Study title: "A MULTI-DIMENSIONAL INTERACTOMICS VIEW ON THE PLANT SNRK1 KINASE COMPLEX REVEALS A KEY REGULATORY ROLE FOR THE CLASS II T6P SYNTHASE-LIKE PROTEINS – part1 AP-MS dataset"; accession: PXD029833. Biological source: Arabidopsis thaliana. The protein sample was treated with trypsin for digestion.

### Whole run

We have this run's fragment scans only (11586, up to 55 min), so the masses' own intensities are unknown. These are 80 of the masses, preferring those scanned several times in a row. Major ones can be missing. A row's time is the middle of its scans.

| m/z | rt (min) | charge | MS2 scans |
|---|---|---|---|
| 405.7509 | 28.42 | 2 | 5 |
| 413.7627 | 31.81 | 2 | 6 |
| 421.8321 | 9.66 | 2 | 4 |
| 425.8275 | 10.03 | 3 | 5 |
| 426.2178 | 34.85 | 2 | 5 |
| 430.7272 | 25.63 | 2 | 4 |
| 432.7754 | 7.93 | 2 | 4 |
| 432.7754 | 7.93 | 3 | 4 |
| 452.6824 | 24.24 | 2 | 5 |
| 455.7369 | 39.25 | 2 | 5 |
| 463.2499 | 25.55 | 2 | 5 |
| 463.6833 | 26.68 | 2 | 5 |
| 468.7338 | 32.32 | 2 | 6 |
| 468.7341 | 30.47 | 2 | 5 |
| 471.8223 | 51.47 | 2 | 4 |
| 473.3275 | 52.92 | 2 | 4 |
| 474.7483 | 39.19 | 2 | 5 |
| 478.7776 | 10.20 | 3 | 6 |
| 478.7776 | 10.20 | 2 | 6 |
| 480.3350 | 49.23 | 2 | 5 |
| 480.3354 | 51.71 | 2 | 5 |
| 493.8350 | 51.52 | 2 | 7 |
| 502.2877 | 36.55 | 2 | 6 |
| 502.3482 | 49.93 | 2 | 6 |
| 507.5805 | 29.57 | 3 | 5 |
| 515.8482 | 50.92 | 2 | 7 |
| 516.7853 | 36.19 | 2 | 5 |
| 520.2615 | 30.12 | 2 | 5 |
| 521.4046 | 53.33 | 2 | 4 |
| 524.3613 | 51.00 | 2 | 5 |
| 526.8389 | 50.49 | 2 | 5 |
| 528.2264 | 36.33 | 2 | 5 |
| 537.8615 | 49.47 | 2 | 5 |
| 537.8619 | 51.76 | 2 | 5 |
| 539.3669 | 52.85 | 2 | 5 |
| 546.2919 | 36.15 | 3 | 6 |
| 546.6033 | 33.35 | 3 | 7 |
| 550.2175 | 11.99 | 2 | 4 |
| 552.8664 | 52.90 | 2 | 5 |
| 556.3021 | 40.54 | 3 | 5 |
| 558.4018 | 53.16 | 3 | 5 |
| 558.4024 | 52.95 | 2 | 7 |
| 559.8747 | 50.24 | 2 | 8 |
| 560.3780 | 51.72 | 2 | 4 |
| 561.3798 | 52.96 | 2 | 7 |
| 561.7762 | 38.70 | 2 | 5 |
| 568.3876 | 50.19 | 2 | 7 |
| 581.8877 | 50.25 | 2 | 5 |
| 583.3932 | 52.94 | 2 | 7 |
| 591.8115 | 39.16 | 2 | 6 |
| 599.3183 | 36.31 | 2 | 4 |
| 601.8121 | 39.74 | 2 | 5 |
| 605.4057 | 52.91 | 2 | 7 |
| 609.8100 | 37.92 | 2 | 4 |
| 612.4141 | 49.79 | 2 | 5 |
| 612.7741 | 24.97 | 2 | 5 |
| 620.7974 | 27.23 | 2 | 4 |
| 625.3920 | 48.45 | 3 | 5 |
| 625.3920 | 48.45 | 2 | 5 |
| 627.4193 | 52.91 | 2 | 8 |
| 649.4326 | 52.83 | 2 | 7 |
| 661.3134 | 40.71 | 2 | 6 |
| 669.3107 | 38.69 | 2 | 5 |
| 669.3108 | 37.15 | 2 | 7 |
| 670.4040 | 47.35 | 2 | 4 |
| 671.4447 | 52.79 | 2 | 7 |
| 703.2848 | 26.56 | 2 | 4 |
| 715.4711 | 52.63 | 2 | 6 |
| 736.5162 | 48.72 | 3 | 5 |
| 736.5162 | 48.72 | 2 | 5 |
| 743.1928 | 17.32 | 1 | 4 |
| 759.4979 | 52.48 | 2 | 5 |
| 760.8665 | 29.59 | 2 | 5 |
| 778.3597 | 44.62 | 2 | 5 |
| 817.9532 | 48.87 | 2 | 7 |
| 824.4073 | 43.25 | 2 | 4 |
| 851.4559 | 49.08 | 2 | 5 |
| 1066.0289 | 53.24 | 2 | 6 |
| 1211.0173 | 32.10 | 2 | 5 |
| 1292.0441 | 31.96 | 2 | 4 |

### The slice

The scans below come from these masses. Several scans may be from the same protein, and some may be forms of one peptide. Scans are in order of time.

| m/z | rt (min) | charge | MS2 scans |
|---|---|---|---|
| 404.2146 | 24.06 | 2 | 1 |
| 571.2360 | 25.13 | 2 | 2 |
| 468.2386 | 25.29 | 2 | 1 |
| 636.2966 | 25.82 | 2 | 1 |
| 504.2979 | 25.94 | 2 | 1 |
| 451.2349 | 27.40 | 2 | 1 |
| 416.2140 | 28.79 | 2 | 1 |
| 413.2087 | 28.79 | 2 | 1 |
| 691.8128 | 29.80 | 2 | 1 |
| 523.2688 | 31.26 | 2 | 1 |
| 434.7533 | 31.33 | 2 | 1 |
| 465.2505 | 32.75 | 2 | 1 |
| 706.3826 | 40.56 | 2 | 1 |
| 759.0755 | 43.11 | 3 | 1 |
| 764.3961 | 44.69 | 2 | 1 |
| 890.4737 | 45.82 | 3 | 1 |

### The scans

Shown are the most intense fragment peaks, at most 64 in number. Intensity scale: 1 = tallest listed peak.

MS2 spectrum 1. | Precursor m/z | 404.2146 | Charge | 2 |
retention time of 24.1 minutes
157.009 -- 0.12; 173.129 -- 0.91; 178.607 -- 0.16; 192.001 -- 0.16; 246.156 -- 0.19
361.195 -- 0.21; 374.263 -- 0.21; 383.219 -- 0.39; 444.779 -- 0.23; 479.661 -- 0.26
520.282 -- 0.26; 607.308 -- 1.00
Likeliest peptide: SISHHAR (firm)
Fragment assignments: {"a2": 173.129, "y2": 246.156, "y3": 383.219, "y4": 520.282, "y5": 607.308}

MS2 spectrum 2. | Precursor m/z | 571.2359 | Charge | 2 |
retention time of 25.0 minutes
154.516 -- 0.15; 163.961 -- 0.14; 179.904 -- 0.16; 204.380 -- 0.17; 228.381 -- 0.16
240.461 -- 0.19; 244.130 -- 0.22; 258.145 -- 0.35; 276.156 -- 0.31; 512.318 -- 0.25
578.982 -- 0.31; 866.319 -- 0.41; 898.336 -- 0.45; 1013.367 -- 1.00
Likeliest peptide: KDYNDDDEK (good)
Fragment assignments: {"b2": 244.130, "y2-H2O": 258.145, "y2": 276.156, "b7": 866.319, "y7": 898.336, "y8": 1013.367}

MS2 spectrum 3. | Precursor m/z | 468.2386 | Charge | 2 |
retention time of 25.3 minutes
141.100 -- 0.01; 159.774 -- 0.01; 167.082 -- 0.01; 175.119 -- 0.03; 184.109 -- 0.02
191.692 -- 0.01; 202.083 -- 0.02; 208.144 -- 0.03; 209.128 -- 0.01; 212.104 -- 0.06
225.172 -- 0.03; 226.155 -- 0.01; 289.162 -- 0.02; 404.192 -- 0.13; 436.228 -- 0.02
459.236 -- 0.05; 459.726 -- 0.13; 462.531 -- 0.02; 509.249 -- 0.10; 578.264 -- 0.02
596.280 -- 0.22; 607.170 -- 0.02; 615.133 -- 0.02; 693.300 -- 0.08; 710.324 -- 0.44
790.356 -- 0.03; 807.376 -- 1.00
Likeliest peptide: KPNSGYGGR (firm)
Fragment assignments: {"y1": 175.119, "PN-CO internal": 184.109, "NS internal": 202.083, "b2-H2O": 208.144, "b2-NH3": 209.128, "PN internal": 212.104, "b2": 226.155, "y3": 289.162, "y8^2": 404.192, "p-H2O^2": 459.236, "p-NH3^2": 459.726, "y5": 509.249, "y6-H2O": 578.264, "y6": 596.280, "y7-NH3": 693.300, "y7": 710.324, "y8-NH3": 790.356, "y8": 807.376}

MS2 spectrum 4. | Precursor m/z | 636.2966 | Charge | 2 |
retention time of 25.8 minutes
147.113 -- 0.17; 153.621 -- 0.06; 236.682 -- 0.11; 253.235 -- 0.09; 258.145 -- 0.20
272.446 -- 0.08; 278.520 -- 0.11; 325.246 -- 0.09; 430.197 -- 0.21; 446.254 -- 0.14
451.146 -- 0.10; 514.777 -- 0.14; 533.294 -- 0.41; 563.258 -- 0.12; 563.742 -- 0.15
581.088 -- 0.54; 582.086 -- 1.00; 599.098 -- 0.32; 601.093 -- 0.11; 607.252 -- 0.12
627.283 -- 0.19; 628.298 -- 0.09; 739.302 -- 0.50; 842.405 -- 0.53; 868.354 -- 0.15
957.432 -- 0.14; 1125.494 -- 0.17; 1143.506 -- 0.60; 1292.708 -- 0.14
Likeliest peptide: KGEDGHDSGLEK (firm)
Fragment assignments: {"y1": 147.113, "y2-H2O": 258.145, "b4": 430.197, "y4": 446.254, "y5": 533.294, "y11-NH3^2": 563.742, "b6-NH3": 607.252, "p-H2O^2": 627.283, "b7": 739.302, "y8": 842.405, "y9": 957.432, "b11": 1125.494, "y11": 1143.506}

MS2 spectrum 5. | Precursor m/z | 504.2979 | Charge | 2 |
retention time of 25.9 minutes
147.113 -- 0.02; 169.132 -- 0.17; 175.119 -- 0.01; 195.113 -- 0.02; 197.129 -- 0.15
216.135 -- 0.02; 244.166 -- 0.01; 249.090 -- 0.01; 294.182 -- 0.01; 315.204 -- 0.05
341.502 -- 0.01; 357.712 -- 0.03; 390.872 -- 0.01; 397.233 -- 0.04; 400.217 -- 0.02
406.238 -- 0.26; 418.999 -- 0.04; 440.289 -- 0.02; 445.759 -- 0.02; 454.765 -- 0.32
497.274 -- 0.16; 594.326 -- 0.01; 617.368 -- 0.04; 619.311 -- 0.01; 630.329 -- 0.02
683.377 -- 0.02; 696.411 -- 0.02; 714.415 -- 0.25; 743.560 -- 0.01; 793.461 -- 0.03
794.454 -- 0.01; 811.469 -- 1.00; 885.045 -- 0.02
Likeliest peptide: VPPPSSKPAK (firm)
Fragment assignments: {"y1": 147.113, "a2": 169.132, "PP internal": 195.113, "b2": 197.129, "SK internal": 216.135, "b3": 294.182, "y3": 315.204, "y7^2": 357.712, "y8-H2O^2": 397.233, "PSSK internal": 400.217, "y8^2": 406.238, "y9-H2O^2": 445.759, "y9^2": 454.765, "PPSSK internal": 497.274, "PPPSSK internal": 594.326, "y6": 617.368, "y7-H2O": 696.411, "y7": 714.415, "y8-H2O": 793.461, "y8": 811.469}

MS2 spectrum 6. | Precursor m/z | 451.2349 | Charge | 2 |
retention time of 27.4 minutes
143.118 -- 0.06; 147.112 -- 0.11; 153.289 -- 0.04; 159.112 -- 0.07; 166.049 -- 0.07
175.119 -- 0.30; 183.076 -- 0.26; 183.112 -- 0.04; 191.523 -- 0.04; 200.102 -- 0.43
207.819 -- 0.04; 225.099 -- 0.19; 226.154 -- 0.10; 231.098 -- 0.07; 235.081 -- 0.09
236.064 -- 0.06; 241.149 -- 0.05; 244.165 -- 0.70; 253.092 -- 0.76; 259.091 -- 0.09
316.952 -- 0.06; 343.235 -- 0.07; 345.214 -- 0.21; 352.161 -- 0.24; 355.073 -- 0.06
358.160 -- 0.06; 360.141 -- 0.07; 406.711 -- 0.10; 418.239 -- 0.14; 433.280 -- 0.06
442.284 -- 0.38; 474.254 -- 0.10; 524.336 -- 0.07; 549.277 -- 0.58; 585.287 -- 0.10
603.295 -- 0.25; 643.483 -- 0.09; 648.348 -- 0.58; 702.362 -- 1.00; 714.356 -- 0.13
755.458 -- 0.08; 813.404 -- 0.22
Likeliest peptide: AQVEETPK (firm)
Fragment assignments: {"y1": 147.112, "b2-NH3": 183.076, "b2": 200.102, "y2-H2O": 226.154, "ET internal": 231.098, "y2": 244.165, "EE internal": 259.091, "y3": 345.214, "VEE internal": 358.160, "EET internal": 360.141, "y7-H2O^2": 406.711, "y4": 474.254, "y5-H2O": 585.287, "y5": 603.295, "y6": 702.362, "y7-NH3": 813.404}
Likely also present: DHVMAATR [z=2] - y1 175.119, b2 253.092, b3 352.161, y4 418.239, y5 549.277, y6 648.348

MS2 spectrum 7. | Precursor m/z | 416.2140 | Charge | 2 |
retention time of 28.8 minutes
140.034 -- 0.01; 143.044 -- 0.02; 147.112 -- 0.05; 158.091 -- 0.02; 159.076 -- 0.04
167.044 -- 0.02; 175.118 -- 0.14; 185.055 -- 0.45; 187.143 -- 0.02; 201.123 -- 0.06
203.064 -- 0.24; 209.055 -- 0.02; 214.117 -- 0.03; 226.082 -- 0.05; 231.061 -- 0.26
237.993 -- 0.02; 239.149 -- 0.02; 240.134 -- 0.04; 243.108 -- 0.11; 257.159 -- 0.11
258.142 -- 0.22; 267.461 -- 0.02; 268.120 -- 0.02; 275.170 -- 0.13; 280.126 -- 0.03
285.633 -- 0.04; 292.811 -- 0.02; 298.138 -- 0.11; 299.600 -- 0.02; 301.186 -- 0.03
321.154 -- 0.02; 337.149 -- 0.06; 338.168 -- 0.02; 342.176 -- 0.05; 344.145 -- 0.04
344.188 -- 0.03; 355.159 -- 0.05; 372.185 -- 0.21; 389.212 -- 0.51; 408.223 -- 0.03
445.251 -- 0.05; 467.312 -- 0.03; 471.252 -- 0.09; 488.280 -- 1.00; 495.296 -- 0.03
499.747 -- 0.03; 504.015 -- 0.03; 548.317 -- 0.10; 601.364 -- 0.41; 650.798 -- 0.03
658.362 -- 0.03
Likeliest peptide: DDIVNQK (firm)
Fragment assignments: {"y1": 147.112, "a2": 203.064, "VN internal": 214.117, "b2": 231.061, "NQ internal": 243.108, "y2-H2O": 257.159, "y2-NH3": 258.142, "y2": 275.170, "y5^2": 301.186, "VNQ internal": 342.176, "b3": 344.145, "y3-NH3": 372.185, "y3": 389.212, "y4-NH3": 471.252, "y4": 488.280, "y5": 601.364}

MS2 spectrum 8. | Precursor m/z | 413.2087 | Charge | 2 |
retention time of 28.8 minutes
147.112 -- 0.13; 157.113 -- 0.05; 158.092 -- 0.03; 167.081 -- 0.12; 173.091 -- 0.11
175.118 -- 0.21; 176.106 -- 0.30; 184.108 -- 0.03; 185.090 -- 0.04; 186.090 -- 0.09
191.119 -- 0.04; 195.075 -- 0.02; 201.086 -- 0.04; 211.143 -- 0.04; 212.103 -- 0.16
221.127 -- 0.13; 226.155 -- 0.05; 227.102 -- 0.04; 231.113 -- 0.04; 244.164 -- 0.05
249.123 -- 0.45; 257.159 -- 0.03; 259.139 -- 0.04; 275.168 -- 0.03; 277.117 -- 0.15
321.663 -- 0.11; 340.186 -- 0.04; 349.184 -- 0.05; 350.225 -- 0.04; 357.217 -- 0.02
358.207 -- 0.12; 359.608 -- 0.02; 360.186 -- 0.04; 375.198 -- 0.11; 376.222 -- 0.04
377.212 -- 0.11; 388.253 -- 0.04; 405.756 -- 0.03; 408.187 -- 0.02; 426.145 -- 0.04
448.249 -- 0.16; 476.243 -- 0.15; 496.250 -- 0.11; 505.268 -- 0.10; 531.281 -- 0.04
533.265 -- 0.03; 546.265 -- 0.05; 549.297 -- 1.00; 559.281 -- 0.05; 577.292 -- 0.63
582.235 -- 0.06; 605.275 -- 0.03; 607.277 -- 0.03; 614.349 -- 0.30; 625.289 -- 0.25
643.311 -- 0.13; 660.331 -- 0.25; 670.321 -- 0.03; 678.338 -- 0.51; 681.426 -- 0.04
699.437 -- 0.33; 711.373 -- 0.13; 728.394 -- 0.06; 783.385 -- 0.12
Likeliest peptide: FETATTR (firm)
Fragment assignments: {"y1-NH3": 158.092, "y1": 175.118, "a2": 249.123, "y2-NH3": 259.139, "b2": 277.117, "y3-NH3": 360.186, "y3": 377.212, "y4": 448.249, "y5-H2O": 531.281, "y5": 549.297, "y6-H2O": 660.331, "y6": 678.338}

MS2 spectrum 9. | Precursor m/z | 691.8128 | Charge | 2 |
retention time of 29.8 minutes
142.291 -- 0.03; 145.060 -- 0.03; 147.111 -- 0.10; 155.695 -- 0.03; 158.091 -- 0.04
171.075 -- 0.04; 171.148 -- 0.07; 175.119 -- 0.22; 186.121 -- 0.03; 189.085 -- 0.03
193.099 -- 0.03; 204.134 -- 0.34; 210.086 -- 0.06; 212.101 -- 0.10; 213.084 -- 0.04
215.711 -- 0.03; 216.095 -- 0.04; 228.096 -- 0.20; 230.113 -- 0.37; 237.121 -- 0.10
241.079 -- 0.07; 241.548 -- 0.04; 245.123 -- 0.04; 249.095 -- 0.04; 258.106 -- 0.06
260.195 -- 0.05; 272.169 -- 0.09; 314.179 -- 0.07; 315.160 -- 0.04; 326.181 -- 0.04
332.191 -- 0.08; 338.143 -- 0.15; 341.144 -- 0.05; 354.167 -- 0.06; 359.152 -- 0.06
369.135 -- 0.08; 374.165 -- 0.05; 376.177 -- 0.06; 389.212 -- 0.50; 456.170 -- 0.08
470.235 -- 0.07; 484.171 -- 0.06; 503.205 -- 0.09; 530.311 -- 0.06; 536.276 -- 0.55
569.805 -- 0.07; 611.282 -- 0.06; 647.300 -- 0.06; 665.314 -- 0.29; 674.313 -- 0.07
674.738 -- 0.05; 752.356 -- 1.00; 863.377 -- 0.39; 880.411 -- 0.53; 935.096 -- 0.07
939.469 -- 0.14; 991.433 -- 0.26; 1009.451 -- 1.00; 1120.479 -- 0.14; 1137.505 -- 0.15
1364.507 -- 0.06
Likeliest peptide: GSTQEQSEFGQGK (firm)
Fragment assignments: {"b2": 145.060, "y1": 147.111, "ST-H2O internal": 171.075, "y2-H2O": 186.121, "ST internal": 189.085, "y2": 204.134, "TQ-H2O internal": 212.101, "QS internal": 216.095, "b3-H2O": 228.096, "TQ internal": 230.113, "QE internal": 258.106, "y3-H2O": 314.179, "y3-NH3": 315.160, "y3": 332.191, "TQE-H2O internal": 341.144, "TQE internal": 359.152, "b4": 374.165, "y4": 389.212, "b5": 503.205, "y5": 536.276, "y6-H2O": 647.300, "y6": 665.314, "y7": 752.356, "y8-NH3": 863.377, "y8": 880.411, "y9-H2O": 991.433, "y9": 1009.451, "y10-NH3": 1120.479, "y10": 1137.505}

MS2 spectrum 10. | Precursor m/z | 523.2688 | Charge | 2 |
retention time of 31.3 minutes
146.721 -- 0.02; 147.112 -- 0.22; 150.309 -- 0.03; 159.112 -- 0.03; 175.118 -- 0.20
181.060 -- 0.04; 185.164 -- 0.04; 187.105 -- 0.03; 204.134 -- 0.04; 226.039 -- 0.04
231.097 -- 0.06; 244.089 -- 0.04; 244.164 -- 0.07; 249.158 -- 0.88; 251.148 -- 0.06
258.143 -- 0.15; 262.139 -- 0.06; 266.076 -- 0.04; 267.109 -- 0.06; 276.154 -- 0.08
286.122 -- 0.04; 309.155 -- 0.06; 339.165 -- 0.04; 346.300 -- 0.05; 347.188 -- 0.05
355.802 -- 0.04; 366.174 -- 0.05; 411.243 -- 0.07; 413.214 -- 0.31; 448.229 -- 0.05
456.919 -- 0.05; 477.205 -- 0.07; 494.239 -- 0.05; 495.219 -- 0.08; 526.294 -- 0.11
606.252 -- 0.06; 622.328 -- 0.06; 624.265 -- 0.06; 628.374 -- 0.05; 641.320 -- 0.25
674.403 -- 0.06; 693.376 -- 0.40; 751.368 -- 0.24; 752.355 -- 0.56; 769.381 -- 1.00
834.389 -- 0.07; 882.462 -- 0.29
Likeliest peptide: YLQDLHEK (firm)
Fragment assignments: {"y1": 147.112, "QD internal": 244.089, "a2": 249.158, "LH internal": 251.148, "y2-H2O": 258.143, "HE internal": 267.109, "y2": 276.154, "DLH internal": 366.174, "y3": 413.214, "DLHE internal": 495.219, "y4": 526.294, "y5": 641.320, "y6-H2O": 751.368, "y6-NH3": 752.355, "y6": 769.381, "y7": 882.462}

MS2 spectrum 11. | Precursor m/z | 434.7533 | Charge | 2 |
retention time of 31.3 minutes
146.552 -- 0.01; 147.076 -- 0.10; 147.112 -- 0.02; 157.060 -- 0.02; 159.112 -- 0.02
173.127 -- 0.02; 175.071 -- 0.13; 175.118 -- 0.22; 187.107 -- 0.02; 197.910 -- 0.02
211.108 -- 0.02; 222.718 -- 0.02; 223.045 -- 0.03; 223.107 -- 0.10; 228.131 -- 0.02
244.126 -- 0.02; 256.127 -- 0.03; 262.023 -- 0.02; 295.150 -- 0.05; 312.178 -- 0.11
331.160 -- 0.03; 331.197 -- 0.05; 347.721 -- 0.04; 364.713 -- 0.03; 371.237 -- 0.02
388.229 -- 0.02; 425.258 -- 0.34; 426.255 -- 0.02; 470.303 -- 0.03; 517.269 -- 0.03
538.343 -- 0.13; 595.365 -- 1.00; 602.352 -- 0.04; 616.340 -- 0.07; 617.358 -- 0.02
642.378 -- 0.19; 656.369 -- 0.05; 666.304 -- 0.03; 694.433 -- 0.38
Likeliest peptide: SSVGIIHR (firm)
Fragment assignments: {"a2": 147.076, "b2-H2O": 157.060, "SV-CO internal": 159.112, "b2": 175.071, "y1": 175.118, "SV internal": 187.107, "SVG internal": 244.126, "b3-H2O": 256.127, "y2-NH3": 295.150, "y2": 312.178, "b4": 331.160, "y6^2": 347.721, "y3": 425.258, "y4": 538.343, "y5": 595.365, "y6": 694.433}

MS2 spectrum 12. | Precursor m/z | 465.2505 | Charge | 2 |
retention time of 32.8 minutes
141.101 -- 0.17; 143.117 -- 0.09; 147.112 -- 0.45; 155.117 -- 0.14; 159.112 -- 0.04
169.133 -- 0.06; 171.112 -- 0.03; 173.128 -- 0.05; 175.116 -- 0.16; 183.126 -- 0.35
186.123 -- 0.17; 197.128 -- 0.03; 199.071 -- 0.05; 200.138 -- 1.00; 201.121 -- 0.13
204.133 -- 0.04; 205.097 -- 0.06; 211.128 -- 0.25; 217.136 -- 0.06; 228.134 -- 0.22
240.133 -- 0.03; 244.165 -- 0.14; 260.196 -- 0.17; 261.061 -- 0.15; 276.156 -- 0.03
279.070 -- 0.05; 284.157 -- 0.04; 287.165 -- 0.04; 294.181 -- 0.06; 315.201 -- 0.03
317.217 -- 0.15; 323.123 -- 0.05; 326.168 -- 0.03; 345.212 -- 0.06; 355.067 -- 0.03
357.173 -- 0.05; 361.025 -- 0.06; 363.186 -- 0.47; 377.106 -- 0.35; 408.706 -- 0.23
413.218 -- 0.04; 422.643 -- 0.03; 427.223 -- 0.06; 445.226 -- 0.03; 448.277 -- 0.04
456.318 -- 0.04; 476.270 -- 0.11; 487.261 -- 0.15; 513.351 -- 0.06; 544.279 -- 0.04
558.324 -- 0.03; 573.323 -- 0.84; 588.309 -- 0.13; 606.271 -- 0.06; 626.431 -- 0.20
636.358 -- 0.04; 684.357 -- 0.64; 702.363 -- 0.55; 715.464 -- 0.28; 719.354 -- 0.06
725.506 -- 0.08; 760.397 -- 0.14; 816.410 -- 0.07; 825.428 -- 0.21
Likeliest peptide: NIEPISEK (firm)
Fragment assignments: {"y1": 147.112, "IS-CO internal": 173.128, "a2": 200.138, "IS internal": 201.121, "b2": 228.134, "y2": 276.156, "y5^2": 287.165, "b3": 357.173, "y3": 363.186, "y4": 476.270, "y5": 573.323, "y6-H2O": 684.357, "y6": 702.363}

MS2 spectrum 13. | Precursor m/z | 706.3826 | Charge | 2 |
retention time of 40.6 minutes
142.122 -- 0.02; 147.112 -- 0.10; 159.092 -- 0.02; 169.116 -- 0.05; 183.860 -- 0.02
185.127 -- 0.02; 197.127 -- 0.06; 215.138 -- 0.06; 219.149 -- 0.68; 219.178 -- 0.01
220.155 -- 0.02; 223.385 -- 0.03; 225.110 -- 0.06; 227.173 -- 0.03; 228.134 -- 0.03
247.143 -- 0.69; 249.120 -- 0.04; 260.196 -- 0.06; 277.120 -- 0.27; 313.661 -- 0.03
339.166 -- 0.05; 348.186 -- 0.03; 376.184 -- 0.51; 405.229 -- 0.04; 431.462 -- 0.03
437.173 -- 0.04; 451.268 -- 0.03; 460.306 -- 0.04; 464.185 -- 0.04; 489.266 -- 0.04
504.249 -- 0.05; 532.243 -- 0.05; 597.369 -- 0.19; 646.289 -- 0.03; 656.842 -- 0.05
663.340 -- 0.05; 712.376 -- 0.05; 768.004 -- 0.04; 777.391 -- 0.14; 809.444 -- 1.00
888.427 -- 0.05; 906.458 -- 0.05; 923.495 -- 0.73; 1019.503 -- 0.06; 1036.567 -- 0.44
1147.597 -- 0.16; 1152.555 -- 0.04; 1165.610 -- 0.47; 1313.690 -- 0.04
Likeliest peptide: VFEINPDHSIIK (firm)
Fragment assignments: {"y1": 147.112, "a2": 219.149, "II internal": 227.173, "IN internal": 228.134, "b2": 247.143, "y2": 260.196, "a3": 348.186, "b3": 376.184, "y7^2": 405.229, "PDHS internal": 437.173, "y4": 460.306, "NPDH internal": 464.185, "b4": 489.266, "y5": 597.369, "y11^2": 656.842, "PDHSII internal": 663.340, "y7": 809.444, "y8-NH3": 906.458, "y8": 923.495, "y9": 1036.567, "y10-H2O": 1147.597, "b10": 1152.555, "y10": 1165.610}

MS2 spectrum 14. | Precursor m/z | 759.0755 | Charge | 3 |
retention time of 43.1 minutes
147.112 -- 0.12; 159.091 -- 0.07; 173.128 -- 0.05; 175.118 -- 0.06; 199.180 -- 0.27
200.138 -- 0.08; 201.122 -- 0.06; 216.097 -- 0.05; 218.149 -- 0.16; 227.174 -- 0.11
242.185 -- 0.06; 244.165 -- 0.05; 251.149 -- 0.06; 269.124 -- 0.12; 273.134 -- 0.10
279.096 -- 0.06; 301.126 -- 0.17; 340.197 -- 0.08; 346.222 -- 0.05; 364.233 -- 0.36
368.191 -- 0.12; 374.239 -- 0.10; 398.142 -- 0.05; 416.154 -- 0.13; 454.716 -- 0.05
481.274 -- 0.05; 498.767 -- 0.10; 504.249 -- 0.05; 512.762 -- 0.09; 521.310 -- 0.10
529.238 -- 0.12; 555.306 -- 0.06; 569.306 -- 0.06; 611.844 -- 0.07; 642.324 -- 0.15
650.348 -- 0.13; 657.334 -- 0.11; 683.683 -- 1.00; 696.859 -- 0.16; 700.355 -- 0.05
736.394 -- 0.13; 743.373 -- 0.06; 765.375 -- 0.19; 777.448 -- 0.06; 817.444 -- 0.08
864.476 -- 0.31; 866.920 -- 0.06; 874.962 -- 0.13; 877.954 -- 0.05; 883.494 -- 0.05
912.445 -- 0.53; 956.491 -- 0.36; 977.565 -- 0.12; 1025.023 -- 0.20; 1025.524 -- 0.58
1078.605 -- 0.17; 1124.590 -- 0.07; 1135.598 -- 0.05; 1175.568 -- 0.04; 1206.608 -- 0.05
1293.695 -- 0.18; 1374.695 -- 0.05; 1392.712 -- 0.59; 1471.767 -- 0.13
Likeliest peptide: IIHYDLKPGNVLFDEFGVAK (firm)
Fragment assignments: {"y1": 147.112, "a2": 199.180, "y2-H2O": 200.138, "y2-NH3": 201.122, "y2": 218.149, "b2": 227.174, "LK internal": 242.185, "IH internal": 251.149, "PGN internal": 269.124, "HY-CO internal": 273.134, "YD internal": 279.096, "HY internal": 301.126, "b3-H2O": 346.222, "b3": 364.233, "PGNV internal": 368.191, "y4": 374.239, "HYD internal": 416.154, "PGNVL internal": 481.274, "y5": 521.310, "IHYD internal": 529.238, "b5": 642.324, "y6": 650.348, "y18^3": 683.683, "y13^2": 696.859, "y7": 765.375, "y15^2": 817.444, "y16^2": 874.962, "b15^2": 877.954, "b7": 883.494, "y8": 912.445, "y17^2": 956.491, "y18^2": 1025.023, "y9": 1025.524, "y10": 1124.590, "y13-H2O": 1374.695, "y13": 1392.712}

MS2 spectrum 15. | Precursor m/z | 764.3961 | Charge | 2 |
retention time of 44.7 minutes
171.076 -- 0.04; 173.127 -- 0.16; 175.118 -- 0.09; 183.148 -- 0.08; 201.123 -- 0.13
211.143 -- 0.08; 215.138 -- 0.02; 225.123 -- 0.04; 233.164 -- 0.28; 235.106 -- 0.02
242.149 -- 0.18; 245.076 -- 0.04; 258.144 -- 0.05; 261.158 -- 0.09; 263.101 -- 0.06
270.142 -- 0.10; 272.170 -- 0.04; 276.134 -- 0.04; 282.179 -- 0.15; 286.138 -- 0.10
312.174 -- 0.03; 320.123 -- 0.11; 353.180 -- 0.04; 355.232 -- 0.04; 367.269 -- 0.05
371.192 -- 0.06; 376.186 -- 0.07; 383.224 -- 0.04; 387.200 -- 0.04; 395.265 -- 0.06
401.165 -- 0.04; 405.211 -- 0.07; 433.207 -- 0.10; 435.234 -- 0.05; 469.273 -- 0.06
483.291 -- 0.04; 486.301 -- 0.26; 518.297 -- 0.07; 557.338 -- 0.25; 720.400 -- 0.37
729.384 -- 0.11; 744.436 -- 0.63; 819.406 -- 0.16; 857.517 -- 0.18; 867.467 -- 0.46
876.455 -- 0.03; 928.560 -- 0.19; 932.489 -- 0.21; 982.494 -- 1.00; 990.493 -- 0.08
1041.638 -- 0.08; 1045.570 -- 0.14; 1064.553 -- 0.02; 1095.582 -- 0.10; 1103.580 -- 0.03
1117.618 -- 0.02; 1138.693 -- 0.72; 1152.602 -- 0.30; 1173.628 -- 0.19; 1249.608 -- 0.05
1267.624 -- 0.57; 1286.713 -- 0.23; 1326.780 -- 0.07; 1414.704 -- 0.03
Likeliest peptide: LFDGIDFYAPITR (firm)
Fragment assignments: {"y1": 175.118, "PI-CO internal": 183.148, "PI internal": 211.143, "IT internal": 215.138, "a2": 233.164, "YA internal": 235.106, "b2": 261.158, "FD internal": 263.101, "API internal": 282.179, "DGI internal": 286.138, "FDG internal": 320.123, "b3": 376.186, "APIT internal": 383.224, "DGID internal": 401.165, "a4": 405.211, "b4": 433.207, "y4-NH3": 469.273, "y4": 486.301, "y5": 557.338, "y6": 720.400, "y7": 867.467, "y8": 982.494, "y9": 1095.582, "y10": 1152.602, "y11-H2O": 1249.608, "y11": 1267.624, "y12": 1414.704}

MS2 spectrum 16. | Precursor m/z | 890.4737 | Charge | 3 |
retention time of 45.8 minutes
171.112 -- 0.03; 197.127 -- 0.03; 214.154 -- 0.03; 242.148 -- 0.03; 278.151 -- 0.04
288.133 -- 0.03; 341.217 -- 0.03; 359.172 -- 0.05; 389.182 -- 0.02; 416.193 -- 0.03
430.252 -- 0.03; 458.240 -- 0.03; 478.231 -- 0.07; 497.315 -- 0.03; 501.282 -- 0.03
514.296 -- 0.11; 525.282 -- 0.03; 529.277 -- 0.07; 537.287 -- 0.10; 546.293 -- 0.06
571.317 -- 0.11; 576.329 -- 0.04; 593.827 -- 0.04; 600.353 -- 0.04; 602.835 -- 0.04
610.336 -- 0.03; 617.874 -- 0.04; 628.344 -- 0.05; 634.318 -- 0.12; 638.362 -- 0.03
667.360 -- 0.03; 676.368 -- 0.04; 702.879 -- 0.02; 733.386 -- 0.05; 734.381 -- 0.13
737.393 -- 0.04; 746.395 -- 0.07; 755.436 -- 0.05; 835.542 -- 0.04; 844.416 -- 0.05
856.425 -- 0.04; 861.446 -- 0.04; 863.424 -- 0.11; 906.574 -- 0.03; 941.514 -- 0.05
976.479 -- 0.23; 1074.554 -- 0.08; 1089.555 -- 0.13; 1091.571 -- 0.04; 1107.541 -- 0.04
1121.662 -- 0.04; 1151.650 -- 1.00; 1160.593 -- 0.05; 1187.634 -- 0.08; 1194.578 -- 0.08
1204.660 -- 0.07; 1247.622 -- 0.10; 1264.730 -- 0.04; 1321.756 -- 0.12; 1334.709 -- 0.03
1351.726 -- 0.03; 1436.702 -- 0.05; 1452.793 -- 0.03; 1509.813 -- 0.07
Likeliest peptide: QLVTQGHVLDLFASALDQVGVAEMK (firm)
Fragment assignments: {"a2": 214.154, "b2": 242.148, "y2": 278.151, "b3": 341.217, "y3-H2O": 389.182, "y4": 478.231, "b10-H2O^2": 537.287, "b10^2": 546.293, "b11-H2O^2": 593.827, "b11^2": 602.835, "y6": 634.318, "b12-H2O^2": 667.360, "b12^2": 676.368, "b13-H2O^2": 702.879, "y7": 733.386, "b7-H2O": 746.395, "y8-NH3": 844.416, "y8": 861.446, "y9": 976.479, "b10-NH3": 1074.554, "y10": 1089.555, "b10": 1091.571, "y11": 1160.593, "b11-NH3": 1187.634, "b11": 1204.660, "y12": 1247.622, "b12-NH3": 1334.709, "b12": 1351.726}
Likely also present: ALNKPVIVASQLLESMIEYPTPTR [z=3] - y5 571.317, y6 734.381, y7 863.424, b9 906.574, y9 1107.541, b11 1121.662, y10 1194.578, y12 1436.702

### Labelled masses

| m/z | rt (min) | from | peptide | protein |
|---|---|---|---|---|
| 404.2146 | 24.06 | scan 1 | SISHHAR | RH39 |
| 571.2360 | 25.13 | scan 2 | KDYNDDDEK | Uncharacterized protein (A0A178VBF3) |
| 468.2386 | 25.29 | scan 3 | KPNSGYGGR | Uncharacterized protein (A0A178VBF3) |
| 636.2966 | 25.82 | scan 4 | KGEDGHDSGLEK | BIG |
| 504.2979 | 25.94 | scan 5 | VPPPSSKPAK | RPS25A (or a close relative) |
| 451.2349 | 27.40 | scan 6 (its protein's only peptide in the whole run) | AQVEETPK | hypothetical protein (A0A7G2F699) (rests on one peptide) |
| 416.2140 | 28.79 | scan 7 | DDIVNQK | HSP90-6 |
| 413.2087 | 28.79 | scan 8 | FETATTR | hypothetical protein (A0A178VIF3) |
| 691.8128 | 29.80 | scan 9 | GSTQEQSEFGQGK | RRP6L2 |
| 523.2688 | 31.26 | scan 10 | YLQDLHEK | Deoxynucleoside kinase domain-containing protein (A0A654ENJ6) |
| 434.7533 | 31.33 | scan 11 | SSVGIIHR | Deoxynucleoside kinase domain-containing protein (A0A654ENJ6) |
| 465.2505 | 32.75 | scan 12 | NIEPISEK | RRP6L2 |
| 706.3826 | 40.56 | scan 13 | VFEINPDHSIIK | HSP90-6 |
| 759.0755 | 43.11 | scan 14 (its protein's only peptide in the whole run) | IIHYDLKPGNVLFDEFGVAK | TOUSLED (rests on one peptide) |
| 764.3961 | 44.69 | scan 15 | LFDGIDFYAPITR | HSP70-3 |
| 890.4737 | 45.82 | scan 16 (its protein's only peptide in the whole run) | QLVTQGHVLDLFASALDQVGVAEMK | SEC23E (rests on one peptide) |

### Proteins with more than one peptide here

- Scans 2 and 3: 2 peptides of Uncharacterized protein (AXX17_At3g31880, A0A178VBF3). These scans cover residues 97-105 and 210-218 of its 312 residues.
- Scans 7 and 13: 2 peptides of Heat shock protein 90-6, mitochondrial (HSP90-6, F4JFN3). These scans cover residues 414-420 and 697-708 of its 799 residues.
- Scans 9 and 12: 2 peptides of Protein RRP6-like 2 (RRP6L2, A9LLI7). These scans cover residues 578-585 and 841-853 of its 870 residues.
- Scans 10 and 11: 2 peptides of Deoxynucleoside kinase domain-containing protein (AN1_LOCUS6234, A0A654ENJ6). These scans cover residues 226-233 and 433-440 of its 580 residues.